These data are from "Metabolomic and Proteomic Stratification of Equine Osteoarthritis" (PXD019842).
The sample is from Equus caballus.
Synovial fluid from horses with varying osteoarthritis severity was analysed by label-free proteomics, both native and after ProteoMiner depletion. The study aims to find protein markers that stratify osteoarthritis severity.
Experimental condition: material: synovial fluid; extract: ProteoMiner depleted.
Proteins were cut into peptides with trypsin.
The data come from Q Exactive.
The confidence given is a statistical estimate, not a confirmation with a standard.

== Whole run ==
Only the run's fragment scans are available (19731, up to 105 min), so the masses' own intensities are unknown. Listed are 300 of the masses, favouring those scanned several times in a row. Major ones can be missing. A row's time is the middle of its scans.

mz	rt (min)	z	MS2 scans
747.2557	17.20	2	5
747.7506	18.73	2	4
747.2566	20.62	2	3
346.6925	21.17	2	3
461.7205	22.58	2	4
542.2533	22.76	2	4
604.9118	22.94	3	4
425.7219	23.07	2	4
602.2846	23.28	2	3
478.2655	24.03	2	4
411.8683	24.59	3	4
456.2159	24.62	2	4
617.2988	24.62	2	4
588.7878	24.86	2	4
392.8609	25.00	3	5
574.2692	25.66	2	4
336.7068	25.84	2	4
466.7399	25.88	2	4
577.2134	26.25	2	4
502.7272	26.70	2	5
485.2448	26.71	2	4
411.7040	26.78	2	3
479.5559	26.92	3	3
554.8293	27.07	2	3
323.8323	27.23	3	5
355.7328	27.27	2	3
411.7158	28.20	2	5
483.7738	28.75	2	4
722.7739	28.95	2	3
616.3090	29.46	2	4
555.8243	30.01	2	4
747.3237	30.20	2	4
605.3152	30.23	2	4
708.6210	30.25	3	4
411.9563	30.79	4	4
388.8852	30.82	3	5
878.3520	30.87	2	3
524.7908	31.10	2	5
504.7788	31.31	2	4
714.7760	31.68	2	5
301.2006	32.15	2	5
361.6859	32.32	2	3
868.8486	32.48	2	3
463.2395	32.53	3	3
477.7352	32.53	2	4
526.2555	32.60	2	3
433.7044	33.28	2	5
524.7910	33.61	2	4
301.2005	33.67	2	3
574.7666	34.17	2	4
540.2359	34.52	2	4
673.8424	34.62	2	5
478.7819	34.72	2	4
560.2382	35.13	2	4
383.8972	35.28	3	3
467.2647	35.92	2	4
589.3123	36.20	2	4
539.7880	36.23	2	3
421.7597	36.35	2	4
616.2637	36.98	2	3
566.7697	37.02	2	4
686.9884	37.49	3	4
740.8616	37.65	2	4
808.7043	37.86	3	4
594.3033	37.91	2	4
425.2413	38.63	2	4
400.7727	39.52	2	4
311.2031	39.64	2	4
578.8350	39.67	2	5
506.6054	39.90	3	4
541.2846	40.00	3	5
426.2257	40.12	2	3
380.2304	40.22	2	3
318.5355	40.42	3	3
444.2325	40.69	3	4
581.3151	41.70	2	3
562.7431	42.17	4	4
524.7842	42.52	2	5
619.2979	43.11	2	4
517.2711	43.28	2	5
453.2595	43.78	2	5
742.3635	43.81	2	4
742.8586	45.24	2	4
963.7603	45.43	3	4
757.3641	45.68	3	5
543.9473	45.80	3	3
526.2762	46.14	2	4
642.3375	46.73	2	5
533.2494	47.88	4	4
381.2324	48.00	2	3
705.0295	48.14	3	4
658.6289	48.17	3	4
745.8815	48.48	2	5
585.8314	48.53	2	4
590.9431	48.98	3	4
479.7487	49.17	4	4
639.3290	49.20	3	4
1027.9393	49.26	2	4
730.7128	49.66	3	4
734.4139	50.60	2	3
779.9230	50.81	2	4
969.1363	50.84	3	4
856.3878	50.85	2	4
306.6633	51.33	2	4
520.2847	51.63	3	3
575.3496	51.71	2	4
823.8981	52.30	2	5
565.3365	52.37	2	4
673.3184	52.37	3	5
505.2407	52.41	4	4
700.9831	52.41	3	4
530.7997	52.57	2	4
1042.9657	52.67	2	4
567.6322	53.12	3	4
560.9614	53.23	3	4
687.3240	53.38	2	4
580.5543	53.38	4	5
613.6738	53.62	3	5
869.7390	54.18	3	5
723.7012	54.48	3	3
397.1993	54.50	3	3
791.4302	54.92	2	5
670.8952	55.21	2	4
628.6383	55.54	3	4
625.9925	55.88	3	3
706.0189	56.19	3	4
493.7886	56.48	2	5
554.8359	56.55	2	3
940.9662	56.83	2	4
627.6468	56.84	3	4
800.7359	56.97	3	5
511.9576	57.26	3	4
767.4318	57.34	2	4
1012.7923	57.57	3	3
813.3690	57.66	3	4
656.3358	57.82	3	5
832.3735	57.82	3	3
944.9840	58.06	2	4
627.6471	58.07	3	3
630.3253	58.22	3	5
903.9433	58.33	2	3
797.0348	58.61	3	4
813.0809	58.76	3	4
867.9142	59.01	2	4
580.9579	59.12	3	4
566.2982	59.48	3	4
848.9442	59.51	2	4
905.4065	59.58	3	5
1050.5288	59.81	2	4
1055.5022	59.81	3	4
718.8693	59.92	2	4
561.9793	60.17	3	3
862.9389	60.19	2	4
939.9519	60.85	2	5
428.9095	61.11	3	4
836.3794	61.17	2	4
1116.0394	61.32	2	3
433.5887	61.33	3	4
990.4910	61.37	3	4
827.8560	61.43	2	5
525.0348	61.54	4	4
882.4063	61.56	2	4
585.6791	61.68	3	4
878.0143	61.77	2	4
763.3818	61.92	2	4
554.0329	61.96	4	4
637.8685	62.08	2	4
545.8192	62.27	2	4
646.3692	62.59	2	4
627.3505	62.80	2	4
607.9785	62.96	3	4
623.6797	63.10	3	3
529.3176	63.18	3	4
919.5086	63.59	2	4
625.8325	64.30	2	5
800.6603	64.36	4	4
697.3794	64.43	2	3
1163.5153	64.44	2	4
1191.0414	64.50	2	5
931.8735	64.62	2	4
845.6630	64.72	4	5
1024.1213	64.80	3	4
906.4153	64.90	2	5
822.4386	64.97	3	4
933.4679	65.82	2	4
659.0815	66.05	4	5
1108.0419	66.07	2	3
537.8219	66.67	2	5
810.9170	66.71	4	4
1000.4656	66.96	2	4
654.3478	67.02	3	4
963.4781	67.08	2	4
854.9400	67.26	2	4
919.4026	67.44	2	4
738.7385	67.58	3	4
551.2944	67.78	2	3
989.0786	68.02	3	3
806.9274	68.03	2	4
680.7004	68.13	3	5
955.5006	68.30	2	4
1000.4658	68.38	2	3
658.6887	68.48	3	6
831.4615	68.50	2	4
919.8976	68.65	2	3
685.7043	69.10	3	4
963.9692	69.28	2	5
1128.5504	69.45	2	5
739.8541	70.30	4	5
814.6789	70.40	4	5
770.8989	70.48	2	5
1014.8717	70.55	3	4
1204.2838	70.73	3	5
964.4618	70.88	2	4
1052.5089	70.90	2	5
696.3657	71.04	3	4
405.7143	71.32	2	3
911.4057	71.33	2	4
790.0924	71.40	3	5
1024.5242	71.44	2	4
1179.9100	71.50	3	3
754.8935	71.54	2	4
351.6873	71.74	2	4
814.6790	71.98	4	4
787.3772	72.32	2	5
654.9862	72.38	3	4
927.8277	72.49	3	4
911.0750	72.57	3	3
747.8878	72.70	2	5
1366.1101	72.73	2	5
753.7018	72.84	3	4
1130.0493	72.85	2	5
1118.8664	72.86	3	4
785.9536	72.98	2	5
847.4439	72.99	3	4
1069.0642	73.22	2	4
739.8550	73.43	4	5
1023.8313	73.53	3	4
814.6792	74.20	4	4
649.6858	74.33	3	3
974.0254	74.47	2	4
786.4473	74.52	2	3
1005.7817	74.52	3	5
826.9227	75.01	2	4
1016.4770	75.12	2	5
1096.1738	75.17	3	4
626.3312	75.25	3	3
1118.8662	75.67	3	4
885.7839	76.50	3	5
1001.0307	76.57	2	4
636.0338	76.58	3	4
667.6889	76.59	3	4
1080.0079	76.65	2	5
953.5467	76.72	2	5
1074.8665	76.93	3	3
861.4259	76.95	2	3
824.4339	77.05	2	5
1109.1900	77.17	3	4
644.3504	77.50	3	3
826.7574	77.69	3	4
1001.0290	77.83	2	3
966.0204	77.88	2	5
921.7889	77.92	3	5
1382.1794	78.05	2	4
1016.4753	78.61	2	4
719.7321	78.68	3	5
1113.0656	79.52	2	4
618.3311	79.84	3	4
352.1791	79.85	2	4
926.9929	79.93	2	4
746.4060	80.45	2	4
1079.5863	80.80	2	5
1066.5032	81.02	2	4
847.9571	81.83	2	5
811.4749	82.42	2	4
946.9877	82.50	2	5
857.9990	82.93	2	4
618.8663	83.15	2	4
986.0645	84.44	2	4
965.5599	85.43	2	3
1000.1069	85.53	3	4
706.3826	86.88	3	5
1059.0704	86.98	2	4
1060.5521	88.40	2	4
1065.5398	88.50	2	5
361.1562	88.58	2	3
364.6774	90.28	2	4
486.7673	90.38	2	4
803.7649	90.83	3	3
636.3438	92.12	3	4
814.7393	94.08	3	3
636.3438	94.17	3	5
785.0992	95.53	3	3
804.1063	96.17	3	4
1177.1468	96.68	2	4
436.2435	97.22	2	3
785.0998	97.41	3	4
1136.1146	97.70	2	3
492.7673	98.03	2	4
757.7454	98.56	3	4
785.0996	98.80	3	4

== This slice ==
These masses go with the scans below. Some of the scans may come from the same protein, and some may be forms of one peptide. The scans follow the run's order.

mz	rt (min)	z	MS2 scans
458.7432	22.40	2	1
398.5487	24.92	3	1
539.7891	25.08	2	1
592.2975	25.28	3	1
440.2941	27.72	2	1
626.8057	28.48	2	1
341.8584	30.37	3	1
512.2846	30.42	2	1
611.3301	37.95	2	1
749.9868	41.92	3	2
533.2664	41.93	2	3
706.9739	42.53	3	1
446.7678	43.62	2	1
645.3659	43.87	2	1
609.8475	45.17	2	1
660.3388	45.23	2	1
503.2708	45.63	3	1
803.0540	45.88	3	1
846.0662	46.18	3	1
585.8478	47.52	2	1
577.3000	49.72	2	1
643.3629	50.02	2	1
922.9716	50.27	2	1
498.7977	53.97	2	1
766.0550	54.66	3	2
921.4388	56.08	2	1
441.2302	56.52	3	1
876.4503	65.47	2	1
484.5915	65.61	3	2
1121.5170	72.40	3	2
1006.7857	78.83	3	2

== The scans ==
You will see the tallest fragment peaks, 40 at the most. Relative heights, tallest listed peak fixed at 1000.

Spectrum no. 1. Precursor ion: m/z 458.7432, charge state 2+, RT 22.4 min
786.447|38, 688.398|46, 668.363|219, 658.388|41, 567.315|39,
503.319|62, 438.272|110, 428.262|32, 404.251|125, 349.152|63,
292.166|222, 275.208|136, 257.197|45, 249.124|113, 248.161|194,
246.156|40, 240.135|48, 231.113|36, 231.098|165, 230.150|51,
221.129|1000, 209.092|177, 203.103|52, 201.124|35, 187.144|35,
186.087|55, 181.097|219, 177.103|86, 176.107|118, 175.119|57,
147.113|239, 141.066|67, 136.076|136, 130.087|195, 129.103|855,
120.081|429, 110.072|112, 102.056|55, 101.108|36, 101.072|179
Ions assigned: y1 147.113, y2 275.208, y3 438.272, y4 567.315, y5 668.363, b2 249.124, y1-H2O 129.103, y1-NH3 130.087, y2-H2O 257.197, b2-H2O 231.113, a2 221.129, internal TE-CO 203.103, internal TE 231.098, internal YK 292.166, imm. K 101.108, imm. E 102.056, imm. F 120.081, imm. Y 136.076
Best candidate: TFTEYKK (confidence 99%)

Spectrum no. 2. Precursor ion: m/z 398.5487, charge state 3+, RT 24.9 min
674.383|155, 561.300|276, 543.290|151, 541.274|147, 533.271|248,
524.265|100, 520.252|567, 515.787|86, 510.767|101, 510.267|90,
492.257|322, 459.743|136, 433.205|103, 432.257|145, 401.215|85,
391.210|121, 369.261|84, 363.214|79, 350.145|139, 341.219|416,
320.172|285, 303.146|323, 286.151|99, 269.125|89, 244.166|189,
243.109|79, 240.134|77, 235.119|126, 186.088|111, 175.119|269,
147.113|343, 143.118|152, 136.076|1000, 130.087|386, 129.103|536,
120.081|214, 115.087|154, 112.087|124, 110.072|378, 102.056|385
Ions assigned: y1 147.113, y3 432.257, y4 561.300, y5 674.383, y8++ 515.787, b2 320.172, b3 391.210, b4 520.252, b7++ 459.743, b8++ 524.265, y1-H2O 129.103, y1-NH3 130.087, y4-H2O 543.290, b2-NH3 303.146, a3 363.214, a4 492.257, internal ER 286.151, imm. E 102.056, imm. R-NH3 112.087, imm. Y 136.076
Best candidate: YRAELEREK (confidence 99%)

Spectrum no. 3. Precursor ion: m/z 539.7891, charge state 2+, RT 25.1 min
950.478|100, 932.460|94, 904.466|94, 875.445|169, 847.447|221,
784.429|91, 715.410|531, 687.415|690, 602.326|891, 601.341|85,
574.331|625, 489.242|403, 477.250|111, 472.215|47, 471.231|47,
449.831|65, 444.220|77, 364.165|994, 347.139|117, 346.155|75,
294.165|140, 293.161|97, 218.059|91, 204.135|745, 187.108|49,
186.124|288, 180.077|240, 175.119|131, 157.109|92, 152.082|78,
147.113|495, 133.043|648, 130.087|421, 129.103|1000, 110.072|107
Ions assigned: y1 147.113, y2 204.135, y3 364.165, y4 477.250, b5 489.242, b6 602.326, b7 715.410, b8 875.445, b9 932.460, y1-H2O 129.103, y1-NH3 130.087, y2-H2O 186.124, y2-NH3 187.108, y3-H2O 346.155, y3-NH3 347.139, b5-H2O 471.231, b5-NH3 472.215, a6 574.331, a7 687.415, a8 847.447, a9 904.466, internal C[+57.0215]G 218.059, imm. C(cam) 133.043
Best candidate: RSTGSIIC[+57.0215]GK (confidence 99%)

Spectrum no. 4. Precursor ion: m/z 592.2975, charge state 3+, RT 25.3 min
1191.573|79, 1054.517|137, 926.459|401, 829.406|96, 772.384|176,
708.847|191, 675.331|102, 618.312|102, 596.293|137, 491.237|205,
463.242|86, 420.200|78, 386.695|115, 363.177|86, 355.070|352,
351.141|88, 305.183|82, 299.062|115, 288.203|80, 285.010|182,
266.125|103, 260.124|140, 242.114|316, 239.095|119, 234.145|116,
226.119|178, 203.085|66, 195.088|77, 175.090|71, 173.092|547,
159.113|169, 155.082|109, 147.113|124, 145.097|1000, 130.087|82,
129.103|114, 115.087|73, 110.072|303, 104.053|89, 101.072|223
Ions assigned: y1 147.113, y2 234.145, y3 305.183, y6 618.312, y7 675.331, y8 772.384, y8++ 386.695, y9 829.406, y10 926.459, y12 1054.517, y13 1191.573, y13++ 596.293, y15++ 708.847, b2 173.092, b3 260.124, y1-H2O 129.103, y1-NH3 130.087, b2-H2O 155.082, b3-H2O 242.114, a2 145.097, internal HG 195.088, internal PQ 226.119, internal QH 266.125, internal PQH 363.177, internal PQHG 420.200, internal PQHGA 491.237, imm. Q 101.072, imm. H 110.072
Best candidate: TASVPQHGAPGPGPTDASK (confidence 99%)

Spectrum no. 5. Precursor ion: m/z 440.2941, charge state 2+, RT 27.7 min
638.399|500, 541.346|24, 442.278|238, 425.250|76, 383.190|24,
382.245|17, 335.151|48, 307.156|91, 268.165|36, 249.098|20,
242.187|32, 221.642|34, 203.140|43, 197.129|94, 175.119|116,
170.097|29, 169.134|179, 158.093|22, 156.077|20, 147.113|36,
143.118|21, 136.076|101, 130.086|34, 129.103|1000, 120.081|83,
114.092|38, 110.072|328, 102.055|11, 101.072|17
Ions assigned: y1 175.119, y4 442.278, y4++ 221.642, y5 541.346, y6 638.399, b2 242.187, y1-NH3 158.093, y4-NH3 425.250, internal PVA 268.165
Best candidate: LKPVPVAR (confidence 98%)

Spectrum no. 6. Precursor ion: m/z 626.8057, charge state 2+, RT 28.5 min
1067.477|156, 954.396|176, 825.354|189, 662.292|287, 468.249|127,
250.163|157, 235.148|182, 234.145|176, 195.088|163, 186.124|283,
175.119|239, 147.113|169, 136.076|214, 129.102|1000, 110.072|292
Ions assigned: y1 175.119, y5 662.292, y6 825.354, y7 954.396, y8 1067.477, b2 186.124, imm. Y 136.076
Best candidate: GKLEYPTC[+57.0215]ER (confidence 99%)

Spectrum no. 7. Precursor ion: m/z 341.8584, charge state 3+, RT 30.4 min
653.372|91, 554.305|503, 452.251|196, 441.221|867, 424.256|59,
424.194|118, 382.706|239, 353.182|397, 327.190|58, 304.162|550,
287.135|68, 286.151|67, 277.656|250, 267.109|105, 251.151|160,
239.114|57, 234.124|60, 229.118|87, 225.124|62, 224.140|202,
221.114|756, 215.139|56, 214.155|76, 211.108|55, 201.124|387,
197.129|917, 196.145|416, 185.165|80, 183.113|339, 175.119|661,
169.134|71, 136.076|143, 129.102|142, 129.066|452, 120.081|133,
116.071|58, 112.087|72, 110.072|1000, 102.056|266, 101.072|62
Ions assigned: y1 175.119, y2 304.162, y3 441.221, y3++ 221.114, y4 554.305, y4++ 277.656, y5 653.372, y5++ 327.190, y2-H2O 286.151, y2-NH3 287.135, y3-NH3 424.194, y6-H2O++ 382.706, b2-H2O 224.140, b2-NH3 225.124, b3-H2O 353.182, b4-H2O 452.251, a1 101.072, a2 214.155, internal EV-CO 201.124, internal EV-H2O 211.108, internal EV 229.118, internal HE-CO 239.114, internal LH 251.151, internal HE 267.109, imm. E 102.056, imm. H 110.072, imm. R-NH3 112.087
Best candidate: QIEVLHER (confidence 99%)

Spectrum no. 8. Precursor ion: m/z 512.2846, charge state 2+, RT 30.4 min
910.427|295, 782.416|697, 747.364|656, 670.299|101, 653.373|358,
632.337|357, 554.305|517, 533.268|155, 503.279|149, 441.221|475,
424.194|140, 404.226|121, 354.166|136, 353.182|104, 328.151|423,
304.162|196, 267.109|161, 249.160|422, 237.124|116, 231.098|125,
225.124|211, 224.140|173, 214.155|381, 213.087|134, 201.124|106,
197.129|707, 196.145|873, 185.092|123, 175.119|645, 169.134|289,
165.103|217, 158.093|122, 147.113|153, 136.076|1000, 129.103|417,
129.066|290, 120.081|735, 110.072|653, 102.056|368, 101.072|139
Same neutral mass as scan 7, at another charge and at about the same time. Shared peaks include that scan's y1, y2, y3, y4 and y5.
Ions assigned: y1 175.119, y2 304.162, y3 441.221, y4 554.305, y5 653.373, y6 782.416, y1-NH3 158.093, y3-NH3 424.194, b2-H2O 224.140, b2-NH3 225.124, b3-H2O 353.182, b3-NH3 354.166, a1 101.072, a2 214.155, precursor-H2O++ 503.279, imm. E 102.056, imm. H 110.072
Best candidate: QIEVLHER (confidence 99%)

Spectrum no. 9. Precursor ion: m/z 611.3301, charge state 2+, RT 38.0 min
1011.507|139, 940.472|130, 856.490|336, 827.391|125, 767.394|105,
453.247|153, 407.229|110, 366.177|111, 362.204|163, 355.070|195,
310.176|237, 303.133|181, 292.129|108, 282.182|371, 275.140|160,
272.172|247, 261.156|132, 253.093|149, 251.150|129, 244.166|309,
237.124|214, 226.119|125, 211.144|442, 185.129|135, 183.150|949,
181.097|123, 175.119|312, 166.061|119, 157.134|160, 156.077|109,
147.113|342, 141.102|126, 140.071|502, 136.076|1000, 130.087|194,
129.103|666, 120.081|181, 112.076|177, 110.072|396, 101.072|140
Ions assigned: y1 147.113, y2 261.156, y3 362.204, y7 827.391, y8 940.472, y9 1011.507, b2 211.144, b3 282.182, y1-H2O 129.103, y1-NH3 130.087, a2 183.150, imm. Q 101.072, imm. Y 136.076
Best candidate: PLALSSYQTNK (confidence 99%)

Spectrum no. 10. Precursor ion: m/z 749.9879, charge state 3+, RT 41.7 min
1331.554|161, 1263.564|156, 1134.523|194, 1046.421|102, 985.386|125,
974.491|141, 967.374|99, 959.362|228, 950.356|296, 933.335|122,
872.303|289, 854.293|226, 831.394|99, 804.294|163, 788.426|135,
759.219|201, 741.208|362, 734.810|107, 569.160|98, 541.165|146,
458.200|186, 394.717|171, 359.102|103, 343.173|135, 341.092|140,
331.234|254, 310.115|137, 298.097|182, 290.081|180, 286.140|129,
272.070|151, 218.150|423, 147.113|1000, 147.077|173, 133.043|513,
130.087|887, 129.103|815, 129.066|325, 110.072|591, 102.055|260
Ions assigned: y1 147.113, y2 218.150, y3 331.234, y7 788.426, y7++ 394.717, y9 974.491, y10 1134.523, y11 1263.564, y15++ 831.394, b2 290.081, b6 759.219, b7 872.303, b8 985.386, b16++ 959.362, y1-H2O 129.103, y1-NH3 130.087, b2-H2O 272.070, b4-H2O 569.160, b6-H2O 741.208, b7-H2O 854.293, b8-H2O 967.374, b16-H2O++ 950.356, a1 102.055, internal GDL 286.140, internal C[+57.0215]H 298.097, internal HGD 310.115, internal DRA 343.173, internal ADDR 458.200, imm. H 110.072, imm. C(cam) 133.043
Best candidate: EC[+57.0215]C[+57.0215]HGDLLEC[+57.0215]ADDRADLAK (confidence 99%)

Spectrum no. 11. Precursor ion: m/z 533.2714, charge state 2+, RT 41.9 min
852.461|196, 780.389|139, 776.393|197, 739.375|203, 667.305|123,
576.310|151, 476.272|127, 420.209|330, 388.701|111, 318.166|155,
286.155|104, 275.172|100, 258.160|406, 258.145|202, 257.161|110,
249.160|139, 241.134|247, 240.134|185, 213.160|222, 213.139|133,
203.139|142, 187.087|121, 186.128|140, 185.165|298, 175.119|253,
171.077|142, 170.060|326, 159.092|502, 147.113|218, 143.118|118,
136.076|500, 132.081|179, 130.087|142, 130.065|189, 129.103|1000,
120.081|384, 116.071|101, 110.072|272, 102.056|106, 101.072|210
Ions assigned: y1 147.113, y2 275.172, y5 667.305, y6 780.389, b2 286.155, y1-H2O 129.103, y1-NH3 130.087, y2-H2O 257.161, y2-NH3 258.145, a2 258.160, imm. Q 101.072, imm. Y 136.076, imm. W 159.092
Best candidate: WVIYNDQK (confidence 99%)

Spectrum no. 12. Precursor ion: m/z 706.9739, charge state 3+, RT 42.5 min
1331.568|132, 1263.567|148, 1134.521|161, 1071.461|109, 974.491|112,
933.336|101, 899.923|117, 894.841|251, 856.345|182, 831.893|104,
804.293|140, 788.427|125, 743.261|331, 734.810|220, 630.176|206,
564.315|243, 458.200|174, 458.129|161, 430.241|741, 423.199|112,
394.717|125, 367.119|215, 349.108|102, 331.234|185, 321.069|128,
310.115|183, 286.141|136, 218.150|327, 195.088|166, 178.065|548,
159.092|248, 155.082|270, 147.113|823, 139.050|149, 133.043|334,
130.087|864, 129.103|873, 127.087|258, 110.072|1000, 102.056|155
Relative to scan 10, the neutral mass is about 129.04 Da lighter. Recurring here: that scan's y1, y2, y3, y7, y7++, y9, y10 and y11. Shifted by that mass, divided by the ion's charge: scan 10's b6 to 630.176 (b5 here), b7 to 743.261 (b6 here), b8 to 856.345 (b7 here), b16++ to 894.841 (b15++ here).
Ions assigned: y1 147.113, y2 218.150, y3 331.234, y7 788.427, y7++ 394.717, y9 974.491, y10 1134.521, y11 1263.567, y16++ 899.923, b2 321.069, b3 458.129, b5 630.176, b6 743.261, b7 856.345, b15++ 894.841, y1-H2O 129.103, y1-NH3 130.087, a1 133.043, internal HG 195.088, internal GDL 286.141, internal HGD 310.115, internal HGDL 423.199, internal ADDR 458.200, imm. E 102.056, imm. H 110.072
Best candidate: C[+57.0215]C[+57.0215]HGDLLEC[+57.0215]ADDRADLAK (confidence 99%)

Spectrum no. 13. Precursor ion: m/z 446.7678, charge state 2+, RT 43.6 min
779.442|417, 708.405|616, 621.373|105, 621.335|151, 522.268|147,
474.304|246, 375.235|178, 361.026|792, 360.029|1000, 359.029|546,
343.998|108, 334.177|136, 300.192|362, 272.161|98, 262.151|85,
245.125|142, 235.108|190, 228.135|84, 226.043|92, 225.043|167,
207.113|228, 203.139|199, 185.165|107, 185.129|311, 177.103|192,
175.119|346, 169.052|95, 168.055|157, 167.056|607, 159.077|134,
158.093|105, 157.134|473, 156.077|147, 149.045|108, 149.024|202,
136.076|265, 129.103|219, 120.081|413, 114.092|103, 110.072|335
Ions assigned: y1 175.119, y2 262.151, y3 375.235, y4 474.304, y5 621.373, y6 708.405, y7 779.442, b2 185.129, b3 272.161, y1-NH3 158.093, y2-NH3 245.125, a2 157.134, internal VIS 300.192, internal SFV 334.177, imm. F 120.081
Best candidate: IASFVISR (confidence 99%)

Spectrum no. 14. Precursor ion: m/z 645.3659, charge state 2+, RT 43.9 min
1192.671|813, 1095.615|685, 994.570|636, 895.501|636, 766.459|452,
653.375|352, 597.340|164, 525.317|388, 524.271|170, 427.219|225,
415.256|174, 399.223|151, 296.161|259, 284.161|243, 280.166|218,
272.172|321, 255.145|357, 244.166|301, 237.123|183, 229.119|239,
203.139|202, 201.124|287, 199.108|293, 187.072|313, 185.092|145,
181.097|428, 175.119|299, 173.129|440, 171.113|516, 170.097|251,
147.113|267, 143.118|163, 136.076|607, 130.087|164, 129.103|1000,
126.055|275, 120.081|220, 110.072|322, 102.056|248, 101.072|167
Ions assigned: y1 175.119, y2 272.172, y5 525.317, y6 653.375, y7 766.459, y8 895.501, y9 994.570, y10 1095.615, y11 1192.671, b3 296.161, b5 524.271, y2-NH3 255.145, internal PTVE 427.219, imm. Q 101.072, imm. E 102.056
Best candidate: PPTVELQGPVPR (confidence 99%)

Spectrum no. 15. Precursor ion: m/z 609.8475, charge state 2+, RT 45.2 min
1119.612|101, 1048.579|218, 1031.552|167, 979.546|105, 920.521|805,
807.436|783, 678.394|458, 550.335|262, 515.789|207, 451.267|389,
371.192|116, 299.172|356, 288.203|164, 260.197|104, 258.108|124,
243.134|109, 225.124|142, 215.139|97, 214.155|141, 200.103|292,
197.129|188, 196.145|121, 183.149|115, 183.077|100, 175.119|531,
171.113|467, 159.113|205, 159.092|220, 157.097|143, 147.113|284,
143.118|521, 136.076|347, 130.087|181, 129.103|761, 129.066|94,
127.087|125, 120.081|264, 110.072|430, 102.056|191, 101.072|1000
Ions assigned: y1 175.119, y2 288.203, y3 451.267, y4 550.335, y5 678.394, y6 807.436, y7 920.521, y8 1048.579, y9 1119.612, b2 171.113, b3 299.172, y8-NH3 1031.552, y8-H2O++ 515.789, a2 143.118, internal AQ 200.103, internal LE-CO 215.139, internal LE-H2O 225.124, internal LE 243.134, internal EQ 258.108, internal QLE 371.192, imm. Q 101.072, imm. E 102.056, imm. Y 136.076
Best candidate: VAQLEQVYIR (confidence 99%)

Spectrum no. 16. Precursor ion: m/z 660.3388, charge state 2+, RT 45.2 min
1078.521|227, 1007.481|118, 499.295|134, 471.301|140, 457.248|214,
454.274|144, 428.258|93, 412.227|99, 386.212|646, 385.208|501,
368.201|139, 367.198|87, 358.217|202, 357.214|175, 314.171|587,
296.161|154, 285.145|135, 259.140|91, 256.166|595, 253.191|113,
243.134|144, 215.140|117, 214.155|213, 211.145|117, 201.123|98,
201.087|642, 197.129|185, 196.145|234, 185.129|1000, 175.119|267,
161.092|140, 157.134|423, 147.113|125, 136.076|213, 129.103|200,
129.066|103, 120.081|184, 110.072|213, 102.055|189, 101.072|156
Ions assigned: y1 175.119, y9 1007.481, y10 1078.521, b3-NH3 296.161, a1 101.072, a2 214.155, imm. E 102.055
Best candidate: QLAGTDMEISVR (confidence 90%)

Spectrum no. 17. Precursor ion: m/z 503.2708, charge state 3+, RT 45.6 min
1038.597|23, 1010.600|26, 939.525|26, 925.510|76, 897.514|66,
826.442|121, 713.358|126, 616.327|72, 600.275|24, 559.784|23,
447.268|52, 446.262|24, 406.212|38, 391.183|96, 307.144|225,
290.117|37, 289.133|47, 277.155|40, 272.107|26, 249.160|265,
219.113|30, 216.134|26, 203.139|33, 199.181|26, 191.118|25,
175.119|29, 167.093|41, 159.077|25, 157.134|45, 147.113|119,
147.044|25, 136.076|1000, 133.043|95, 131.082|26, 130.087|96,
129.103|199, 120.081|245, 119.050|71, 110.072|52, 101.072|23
Ions assigned: y1 147.113, y2 307.144, y3 406.212, y9++ 559.784, y10++ 616.327, b2 277.155, y1-H2O 129.103, y1-NH3 130.087, y2-H2O 289.133, y2-NH3 290.117, a2 249.160, imm. C(cam) 133.043, imm. Y 136.076
Best candidate: YLIRGAE[+57.0215]EIVC[+57.0215]K (confidence 20%); alternatively YLIRGAEE[+57.0215]IVC[+57.0215]K (confidence 20%)
The peaks do not settle the modification site.

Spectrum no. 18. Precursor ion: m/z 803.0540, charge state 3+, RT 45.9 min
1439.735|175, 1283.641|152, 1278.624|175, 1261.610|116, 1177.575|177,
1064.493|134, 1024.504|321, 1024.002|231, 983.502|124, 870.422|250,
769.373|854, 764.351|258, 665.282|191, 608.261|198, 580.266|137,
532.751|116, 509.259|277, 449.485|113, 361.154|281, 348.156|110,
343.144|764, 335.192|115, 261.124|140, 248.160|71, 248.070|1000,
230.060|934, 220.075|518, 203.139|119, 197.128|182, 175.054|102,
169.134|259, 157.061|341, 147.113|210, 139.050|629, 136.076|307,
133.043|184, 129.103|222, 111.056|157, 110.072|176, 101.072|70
Ions assigned: y1 147.113, y2 248.160, y3 335.192, y5 509.259, y7 769.373, y8 870.422, y9 983.502, y12 1283.641, y14 1439.735, y20++ 1024.002, b2 248.070, b3 361.154, y1-H2O 129.103, b2-H2O 230.060, b3-H2O 343.144, a1 133.043, a2 220.075, internal PV-CO 169.134, internal PV 197.128, internal PY 261.124, internal PYS 348.156, internal PVC[+57.0215]GGH 608.261, imm. Q 101.072, imm. H 110.072, imm. Y 136.076, y20++ isotope 1024.504
Best candidate: C[+57.0215]SIPVC[+57.0215]GGHGVTAQLTPYSSSTK (confidence 99%)

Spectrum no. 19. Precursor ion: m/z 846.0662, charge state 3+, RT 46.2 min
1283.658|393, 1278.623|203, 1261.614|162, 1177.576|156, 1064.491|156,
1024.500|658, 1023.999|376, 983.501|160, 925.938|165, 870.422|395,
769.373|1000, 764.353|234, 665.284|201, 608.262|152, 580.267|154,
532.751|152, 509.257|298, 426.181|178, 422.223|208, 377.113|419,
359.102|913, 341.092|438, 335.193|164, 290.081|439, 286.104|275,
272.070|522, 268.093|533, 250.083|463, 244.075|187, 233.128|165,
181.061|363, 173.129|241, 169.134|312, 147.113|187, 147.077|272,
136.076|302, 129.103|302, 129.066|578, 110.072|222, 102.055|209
Against scan 18, this peptide measures about 129.04 Da heavier. Shared peaks include that scan's y1, y3, y5, y7, y8, y9, y12 and y20++. Shifted by that mass: that scan's b2 to 377.113 (b3 here).
Ions assigned: y1 147.113, y3 335.193, y4 422.223, y5 509.257, y7 769.373, y8 870.422, y9 983.501, y12 1283.658, y18++ 925.938, y20++ 1023.999, b2 290.081, b3 377.113, y1-H2O 129.103, b2-H2O 272.070, b3-H2O 359.102, a1 102.055, internal PVC[+57.0215]GGH 608.262, imm. H 110.072, imm. Y 136.076, y20++ isotope 1024.500
Best candidate: EC[+57.0215]SIPVC[+57.0215]GGHGVTAQLTPYSSSTK (confidence 99%)

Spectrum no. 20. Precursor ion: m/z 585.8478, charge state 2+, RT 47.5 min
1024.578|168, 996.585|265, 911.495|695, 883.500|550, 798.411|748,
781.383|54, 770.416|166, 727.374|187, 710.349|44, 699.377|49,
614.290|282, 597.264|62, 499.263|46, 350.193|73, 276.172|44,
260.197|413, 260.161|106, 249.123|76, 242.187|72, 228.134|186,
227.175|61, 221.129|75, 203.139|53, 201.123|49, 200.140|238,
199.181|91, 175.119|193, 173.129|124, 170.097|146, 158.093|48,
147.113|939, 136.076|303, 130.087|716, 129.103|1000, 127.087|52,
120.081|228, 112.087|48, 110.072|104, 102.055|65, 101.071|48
Ions assigned: y1 147.113, y2 260.197, b2 228.134, b4 499.263, b5 614.290, b6 727.374, b7 798.411, b8 911.495, b9 1024.578, y1-H2O 129.103, y1-NH3 130.087, y2-H2O 242.187, b5-NH3 597.264, b6-NH3 710.349, b7-NH3 781.383, a2 200.140, a6 699.377, a7 770.416, a8 883.500, a9 996.585, internal LL-CO 199.181, internal LL 227.175, imm. R-NH3 112.087
Best candidate: NLDRDIALLK (confidence 99%)

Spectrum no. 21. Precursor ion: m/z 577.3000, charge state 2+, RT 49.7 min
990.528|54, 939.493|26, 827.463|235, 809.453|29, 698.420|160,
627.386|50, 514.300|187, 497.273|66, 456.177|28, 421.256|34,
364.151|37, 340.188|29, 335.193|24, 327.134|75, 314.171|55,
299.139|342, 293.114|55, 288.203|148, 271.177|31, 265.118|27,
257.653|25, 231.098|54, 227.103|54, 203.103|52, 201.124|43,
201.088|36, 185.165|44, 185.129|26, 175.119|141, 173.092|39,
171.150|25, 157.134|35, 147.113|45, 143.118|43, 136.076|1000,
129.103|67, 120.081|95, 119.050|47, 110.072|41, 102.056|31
Ions assigned: y1 175.119, y2 288.203, y4 514.300, y4++ 257.653, y5 627.386, y6 698.420, y7 827.463, y8 990.528, b2 327.134, b3 456.177, y2-NH3 271.177, y4-NH3 497.273, y7-H2O 809.453, a2 299.139, internal AL-CO 157.134, internal EA-CO 173.092, internal AL 185.129, internal EA 201.088, internal PE 227.103, internal YE-CO 265.118, internal YE 293.114, internal EAL 314.171, internal LPE 340.188, internal YEA 364.151, imm. E 102.056, imm. Y 136.076
Best candidate: YYEALPELR (confidence 99%)

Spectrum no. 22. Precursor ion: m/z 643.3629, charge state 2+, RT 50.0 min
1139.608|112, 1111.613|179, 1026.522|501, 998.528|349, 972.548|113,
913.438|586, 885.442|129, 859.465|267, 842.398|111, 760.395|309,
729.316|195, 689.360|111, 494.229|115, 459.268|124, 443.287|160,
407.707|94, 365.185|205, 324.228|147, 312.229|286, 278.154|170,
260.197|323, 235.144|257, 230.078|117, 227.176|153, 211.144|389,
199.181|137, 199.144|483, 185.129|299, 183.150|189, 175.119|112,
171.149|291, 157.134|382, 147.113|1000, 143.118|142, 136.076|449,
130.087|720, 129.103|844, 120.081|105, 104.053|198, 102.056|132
Relative to scan 20, the neutral mass is about 115.03 Da heavier. Recurring here: that scan's y1 and y2. Moved by the same mass: scan 20's b5 to 729.316 (b6 here), b6 to 842.398 (b7 here), b7 to 913.438 (b8 here), b8 to 1026.522 (b9 here), b9 to 1139.608 (b10 here).
Ions assigned: y1 147.113, y2 260.197, b2 230.078, b6 729.316, b7 842.398, b8 913.438, b9 1026.522, b10 1139.608, y1-H2O 129.103, y1-NH3 130.087, a8 885.442, a9 998.528, a10 1111.613
Best candidate: DNLDRDIALLK (confidence 98%)

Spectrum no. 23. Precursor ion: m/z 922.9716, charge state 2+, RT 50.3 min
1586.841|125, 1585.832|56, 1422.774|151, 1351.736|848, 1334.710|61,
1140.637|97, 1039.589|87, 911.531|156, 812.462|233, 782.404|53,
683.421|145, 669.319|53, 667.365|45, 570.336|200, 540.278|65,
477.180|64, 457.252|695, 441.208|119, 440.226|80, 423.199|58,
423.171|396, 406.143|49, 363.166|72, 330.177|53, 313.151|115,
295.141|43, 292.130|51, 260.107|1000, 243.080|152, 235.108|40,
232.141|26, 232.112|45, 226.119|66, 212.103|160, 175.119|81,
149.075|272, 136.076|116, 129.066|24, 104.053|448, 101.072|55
Ions assigned: y1 175.119, y2 232.141, y4 457.252, y5 570.336, y6 683.421, y7 812.462, y8 911.531, y9 1039.589, y10 1140.637, y12 1351.736, y13 1422.774, y14 1585.832, b2 260.107, b3 423.171, y4-NH3 440.226, y12-NH3 1334.710, y12-H2O++ 667.365, b2-NH3 243.080, b3-NH3 406.143, b4-NH3 477.180, a2 232.112, internal PN 212.103, internal PQ 226.119, internal YA 235.108, internal QY 292.130, internal PNT-H2O 295.141, internal PNT 313.151, internal QYA 363.166, internal PNTQ 441.208, internal PNTQV 540.278, internal PNTQVE 669.319, imm. Q 101.072, imm. M 104.053, imm. Y 136.076
Best candidate: MQYAPNTQVEILPQGR (confidence 99%)

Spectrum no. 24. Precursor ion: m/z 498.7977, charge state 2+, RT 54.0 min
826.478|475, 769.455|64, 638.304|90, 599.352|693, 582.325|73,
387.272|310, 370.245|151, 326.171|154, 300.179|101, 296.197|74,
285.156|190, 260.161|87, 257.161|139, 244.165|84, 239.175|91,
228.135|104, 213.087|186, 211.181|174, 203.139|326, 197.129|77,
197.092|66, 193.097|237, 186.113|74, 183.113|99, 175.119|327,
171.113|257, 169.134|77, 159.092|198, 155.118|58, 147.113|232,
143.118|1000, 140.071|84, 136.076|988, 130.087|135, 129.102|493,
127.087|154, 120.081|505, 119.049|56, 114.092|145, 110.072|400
Ions assigned: y1 175.119, y3 387.272, y5 599.352, y5++ 300.179, y7 769.455, y8 826.478, b2 171.113, b3 228.135, b4 285.156, y2-NH3 257.161, y3-NH3 370.245, y5-NH3 582.325, a2 143.118, internal PD 213.087, internal LPD 326.171
Best candidate: GLGGLPDIVR (confidence 99%)

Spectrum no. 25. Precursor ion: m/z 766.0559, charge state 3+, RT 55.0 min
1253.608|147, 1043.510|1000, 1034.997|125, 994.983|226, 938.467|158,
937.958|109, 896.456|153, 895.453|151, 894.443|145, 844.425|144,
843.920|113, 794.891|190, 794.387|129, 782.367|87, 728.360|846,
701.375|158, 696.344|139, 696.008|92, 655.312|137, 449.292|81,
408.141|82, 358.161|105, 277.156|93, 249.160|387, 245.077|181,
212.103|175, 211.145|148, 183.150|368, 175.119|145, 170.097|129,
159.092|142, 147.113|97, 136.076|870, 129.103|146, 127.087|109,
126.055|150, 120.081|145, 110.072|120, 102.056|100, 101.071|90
Ions assigned: y1 175.119, y6 701.375, y13++ 794.387, y14++ 843.920, y15++ 894.443, y16++ 937.958, y17++ 994.983, y18++ 1043.510, y18+++ 696.008, y19+++ 728.360, b2 211.145, y18-NH3++ 1034.997, a2 183.150, imm. Q 101.071, imm. E 102.056, imm. W 159.092, y18+++ isotope 696.344, y13++ isotope 794.891, y14++ isotope 844.425, y16++ isotope 938.467
Best candidate: IPPNSTVQWEEASRPWVSGR (confidence 90%)

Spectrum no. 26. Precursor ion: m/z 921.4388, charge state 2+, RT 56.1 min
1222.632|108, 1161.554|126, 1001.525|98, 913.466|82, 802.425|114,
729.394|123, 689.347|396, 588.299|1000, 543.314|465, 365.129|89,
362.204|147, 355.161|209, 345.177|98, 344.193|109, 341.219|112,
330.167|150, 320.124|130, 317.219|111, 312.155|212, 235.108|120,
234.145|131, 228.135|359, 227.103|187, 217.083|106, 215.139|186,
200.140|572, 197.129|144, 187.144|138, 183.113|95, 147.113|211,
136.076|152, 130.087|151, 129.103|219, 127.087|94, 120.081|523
Ions assigned: y1 147.113, y2 234.145, y3 362.204, y5 588.299, y6 689.347, y7 802.425, y9 1001.525, y10 1161.554, b2 215.139, b3 330.167, y1-H2O 129.103, y1-NH3 130.087, y3-H2O 344.193, y3-NH3 345.177, y8-NH3 913.466, b2-H2O 197.129, b3-H2O 312.155, a2 187.144, internal TD 217.083, internal PE 227.103, internal DFG 320.124, internal PEQ 355.161, internal GFC[+57.0215] 365.129, imm. F 120.081
Best candidate: LTDFGFC[+57.0215]AQITPEQSK (confidence 90%)

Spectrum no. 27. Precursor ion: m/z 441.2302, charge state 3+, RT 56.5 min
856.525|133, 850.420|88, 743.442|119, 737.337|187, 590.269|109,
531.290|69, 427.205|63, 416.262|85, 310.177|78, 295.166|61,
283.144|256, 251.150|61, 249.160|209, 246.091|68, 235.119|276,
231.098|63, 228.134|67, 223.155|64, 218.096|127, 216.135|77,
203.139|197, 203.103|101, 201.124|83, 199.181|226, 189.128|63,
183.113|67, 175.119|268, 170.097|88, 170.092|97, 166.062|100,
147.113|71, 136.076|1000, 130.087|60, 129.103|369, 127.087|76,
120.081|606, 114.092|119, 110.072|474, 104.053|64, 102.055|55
Ions assigned: y1 175.119, y3 427.205, y4 590.269, y5 737.337, y6 850.420, a2 199.181, internal NM-CO 218.096, internal IN 228.134, internal NM 246.091, imm. M 104.053, imm. H 110.072, imm. F 120.081, imm. Y 136.076
Best candidate: LINMLFYHDR (confidence 85%)

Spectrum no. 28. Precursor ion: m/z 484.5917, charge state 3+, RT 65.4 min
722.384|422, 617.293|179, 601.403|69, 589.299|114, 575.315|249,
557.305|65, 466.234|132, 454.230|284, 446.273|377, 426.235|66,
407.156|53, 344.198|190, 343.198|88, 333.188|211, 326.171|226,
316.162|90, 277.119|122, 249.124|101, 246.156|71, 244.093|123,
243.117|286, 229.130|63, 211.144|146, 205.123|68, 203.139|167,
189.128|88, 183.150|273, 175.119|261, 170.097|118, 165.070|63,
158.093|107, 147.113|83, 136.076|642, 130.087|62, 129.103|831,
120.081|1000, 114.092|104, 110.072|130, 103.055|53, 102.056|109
Ions assigned: y1 175.119, y2 246.156, y3 333.188, y4 446.273, y5 575.315, y6 722.384, b2 211.144, b3 326.171, b4 454.230, b5 617.293, y1-NH3 158.093, y2-NH3 229.130, y3-NH3 316.162, y5-H2O 557.305, a2 183.150, a4 426.235, a5 589.299, internal DQ 244.093, internal FE-CO 249.124, internal FE 277.119, internal DQY 407.156, imm. E 102.056, imm. F 120.081, imm. Y 136.076
Best candidate: PIDQYIFELSAR (confidence 99%)

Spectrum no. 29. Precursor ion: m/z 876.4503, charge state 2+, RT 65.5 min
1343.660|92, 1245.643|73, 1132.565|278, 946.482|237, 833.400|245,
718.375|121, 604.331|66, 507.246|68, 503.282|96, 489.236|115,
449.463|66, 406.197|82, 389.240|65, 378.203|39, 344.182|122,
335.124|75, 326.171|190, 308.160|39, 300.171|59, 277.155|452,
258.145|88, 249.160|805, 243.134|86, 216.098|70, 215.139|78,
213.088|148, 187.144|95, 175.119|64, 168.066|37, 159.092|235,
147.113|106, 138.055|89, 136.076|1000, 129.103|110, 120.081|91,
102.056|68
Ions assigned: y1 147.113, y3 389.240, y4 503.282, y5 604.331, y6 718.375, y7 833.400, y8 946.482, y9 1132.565, y10 1245.643, b2 277.155, b3 406.197, b4 507.246, y1-H2O 129.103, y2-H2O 258.145, b4-H2O 489.236, a2 249.160, a3 378.203, internal TL-CO 187.144, internal TL 215.139, internal NT 216.098, internal LE 243.134, internal LW 300.171, internal LET-H2O 326.171, internal LET 344.182, imm. E 102.056, imm. Y 136.076, imm. W 159.092
Best candidate: YLETLWLDNTNLEK (confidence 99%)

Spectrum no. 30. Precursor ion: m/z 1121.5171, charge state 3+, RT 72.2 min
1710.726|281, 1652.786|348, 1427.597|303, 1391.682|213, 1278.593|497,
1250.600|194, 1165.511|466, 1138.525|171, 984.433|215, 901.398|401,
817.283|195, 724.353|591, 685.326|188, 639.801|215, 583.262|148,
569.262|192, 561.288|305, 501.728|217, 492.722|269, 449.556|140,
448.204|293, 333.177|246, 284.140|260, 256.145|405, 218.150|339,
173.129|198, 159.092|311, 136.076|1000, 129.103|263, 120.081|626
Ions assigned: y2 218.150, y3 333.177, y4 448.204, y5 561.288, y6 724.353, y10 1138.525, y12 1427.597, y14 1710.726, b6 685.326, b8 901.398, b9++ 501.728, b10 1165.511, b10++ 583.262, b11 1278.593, b11++ 639.801, b12 1391.682, b14 1652.786, y1-H2O 129.103, b9-H2O 984.433, b9-H2O++ 492.722, a11 1250.600, internal PW-CO 256.145, internal PW 284.140, internal PWC[+57.0215]EED 817.283, imm. F 120.081, imm. Y 136.076, imm. W 159.092
Best candidate: TSRNPETDTYILFNPWC[+57.0215]EEDAVYLDDAK (confidence 99%)

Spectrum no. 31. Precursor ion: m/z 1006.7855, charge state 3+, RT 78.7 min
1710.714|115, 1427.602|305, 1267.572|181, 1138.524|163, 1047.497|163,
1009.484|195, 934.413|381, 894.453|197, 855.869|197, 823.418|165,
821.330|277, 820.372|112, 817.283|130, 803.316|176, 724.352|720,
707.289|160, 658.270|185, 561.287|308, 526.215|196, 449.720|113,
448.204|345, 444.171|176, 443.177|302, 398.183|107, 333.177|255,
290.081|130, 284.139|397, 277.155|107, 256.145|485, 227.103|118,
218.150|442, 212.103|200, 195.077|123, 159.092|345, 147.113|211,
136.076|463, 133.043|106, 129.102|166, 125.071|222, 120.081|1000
Relative to scan 30, this peptide measures about 344.19 Da lighter. Recurring here: that scan's y2, y3, y4, y5, y6, y10 and y12. Moved by the same mass: scan 30's b10 to 821.330 (b7 here), b11 to 934.413 (b8 here), b12 to 1047.497 (b9 here).
Ions assigned: y1 147.113, y2 218.150, y3 333.177, y4 448.204, y5 561.287, y6 724.352, y7 823.418, y8 894.453, y9 1009.484, y10 1138.524, y11 1267.572, y12 1427.602, y14++ 855.869, b2 212.103, b6 658.270, b7 821.330, b8 934.413, b9 1047.497, y1-H2O 129.102, b2-NH3 195.077, b7-H2O 803.316, internal PE 227.103, internal PW-CO 256.145, internal YI 277.155, internal PW 284.139, internal C[+57.0215]E 290.081, internal NPW 398.183, internal PETD 443.177, internal PWC[+57.0215] 444.171, internal PETDTY 707.289, internal PWC[+57.0215]EED 817.283, imm. F 120.081, imm. C(cam) 133.043, imm. Y 136.076, imm. W 159.092
Best candidate: NPETDTYILFNPWC[+57.0215]EEDAVYLDDAK (confidence 99%)

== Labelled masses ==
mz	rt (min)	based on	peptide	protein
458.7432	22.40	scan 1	TFTEYKK	Vitamin D-binding protein (F6T0P6)
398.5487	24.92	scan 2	YRAELEREK	AIG1-type G domain-containing protein (F7BTI3)
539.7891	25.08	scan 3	RSTGSIIC[+57.0215]GK	CFH
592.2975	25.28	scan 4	TASVPQHGAPGPGPTDASK	FLNA
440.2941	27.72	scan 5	LKPVPVAR	CAPG
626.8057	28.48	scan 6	GKLEYPTC[+57.0215]ER	CFH
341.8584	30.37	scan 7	QIEVLHER	AIG1-type G domain-containing protein (F7BTI3)
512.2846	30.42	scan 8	QIEVLHER	AIG1-type G domain-containing protein (F7BTI3)
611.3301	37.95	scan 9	PLALSSYQTNK	Cystatin domain-containing protein (A0A9L0TL07)
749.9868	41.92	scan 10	EC[+57.0215]C[+57.0215]HGDLLEC[+57.0215]ADDRADLAK	ALB
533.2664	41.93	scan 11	WVIYNDQK	USP5
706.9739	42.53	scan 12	C[+57.0215]C[+57.0215]HGDLLEC[+57.0215]ADDRADLAK	ALB
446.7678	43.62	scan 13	IASFVISR	AIG1-type G domain-containing protein (F7BTI3)
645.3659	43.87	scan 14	PPTVELQGPVPR	F13A1
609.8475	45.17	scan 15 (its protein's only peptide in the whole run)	VAQLEQVYIR	SNRPD3 (rests on one peptide)
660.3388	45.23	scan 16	QLAGTDMEISVR	CAPN1
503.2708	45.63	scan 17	YLIRGAE[+57.0215]EIVC[+57.0215]K (only a guess)	a variant or close relative of CFH, if the peptide is right
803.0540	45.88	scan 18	C[+57.0215]SIPVC[+57.0215]GGHGVTAQLTPYSSSTK	Prothrombin (F7BFJ1)
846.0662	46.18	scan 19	EC[+57.0215]SIPVC[+57.0215]GGHGVTAQLTPYSSSTK	Prothrombin (F7BFJ1)
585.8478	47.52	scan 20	NLDRDIALLK	Prothrombin (F7BFJ1)
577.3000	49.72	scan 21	YYEALPELR	PYGL
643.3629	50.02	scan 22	DNLDRDIALLK	Prothrombin (F7BFJ1)
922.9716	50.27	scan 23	MQYAPNTQVEILPQGR	CAPG
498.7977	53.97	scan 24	GLGGLPDIVR	USP5
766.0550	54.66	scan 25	IPPNSTVQWEEASRPWVSGR	F13A1
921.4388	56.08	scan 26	LTDFGFC[+57.0215]AQITPEQSK	PAK2
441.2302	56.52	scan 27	LINMLFYHDR	PYGL
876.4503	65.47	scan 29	YLETLWLDNTNLEK	CHAD
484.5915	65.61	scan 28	PIDQYIFELSAR	Vitamin D-binding protein (F6T0P6)
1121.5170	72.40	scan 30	TSRNPETDTYILFNPWC[+57.0215]EEDAVYLDDAK	F13A1
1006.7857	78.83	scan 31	NPETDTYILFNPWC[+57.0215]EEDAVYLDDAK	F13A1

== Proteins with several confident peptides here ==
- Scans 1 and 28: 2 peptides of Vitamin D-binding protein (GC, F6T0P6). These scans cover residues 356-367 and 428-434 of its 488 residues.
- Scans 2, 7, 8 and 13: 3 peptides of AIG1-type G domain-containing protein (F7BTI3). These scans cover residues 238-254 and 319-326 of its 331 residues.
- Scans 3 and 6: 2 peptides of Complement factor H (CFH, F7E3H8). These scans cover residues 554-563 and 1176-1185 of its 1192 residues. Scan 17 may belong here too.
- Scans 5 and 23: 2 peptides of Macrophage-capping protein (CAPG, A0A3Q2H7R9). These scans cover residues 134-141 and 426-441 of its 454 residues.
- Scans 10 and 12: 2 peptides of Albumin (ALB, P35747). These scans cover residues 267-285 of its 607 residues.
- Scans 11 and 24: 2 peptides of Ubiquitin carboxyl-terminal hydrolase (USP5, A0A9L0TP77). These scans cover residues 126-135 and 797-804 of its 826 residues.
- Scans 14, 25, 30 and 31: 4 peptides of Coagulation factor XIII A chain (F13A1, F6UZI2). These scans cover residues 27-38, 173-200 and 684-703 of its 732 residues.
- Scans 18, 19, 20 and 22: 4 peptides of Prothrombin (F2, F7BFJ1). These scans cover residues 181-204 and 457-467 of its 622 residues.
- Scans 21 and 27: 2 peptides of Alpha-1,4 glucan phosphorylase (PYGL, A0A9L0TSV9). These scans cover residues 732-740 and 762-771 of its 952 residues.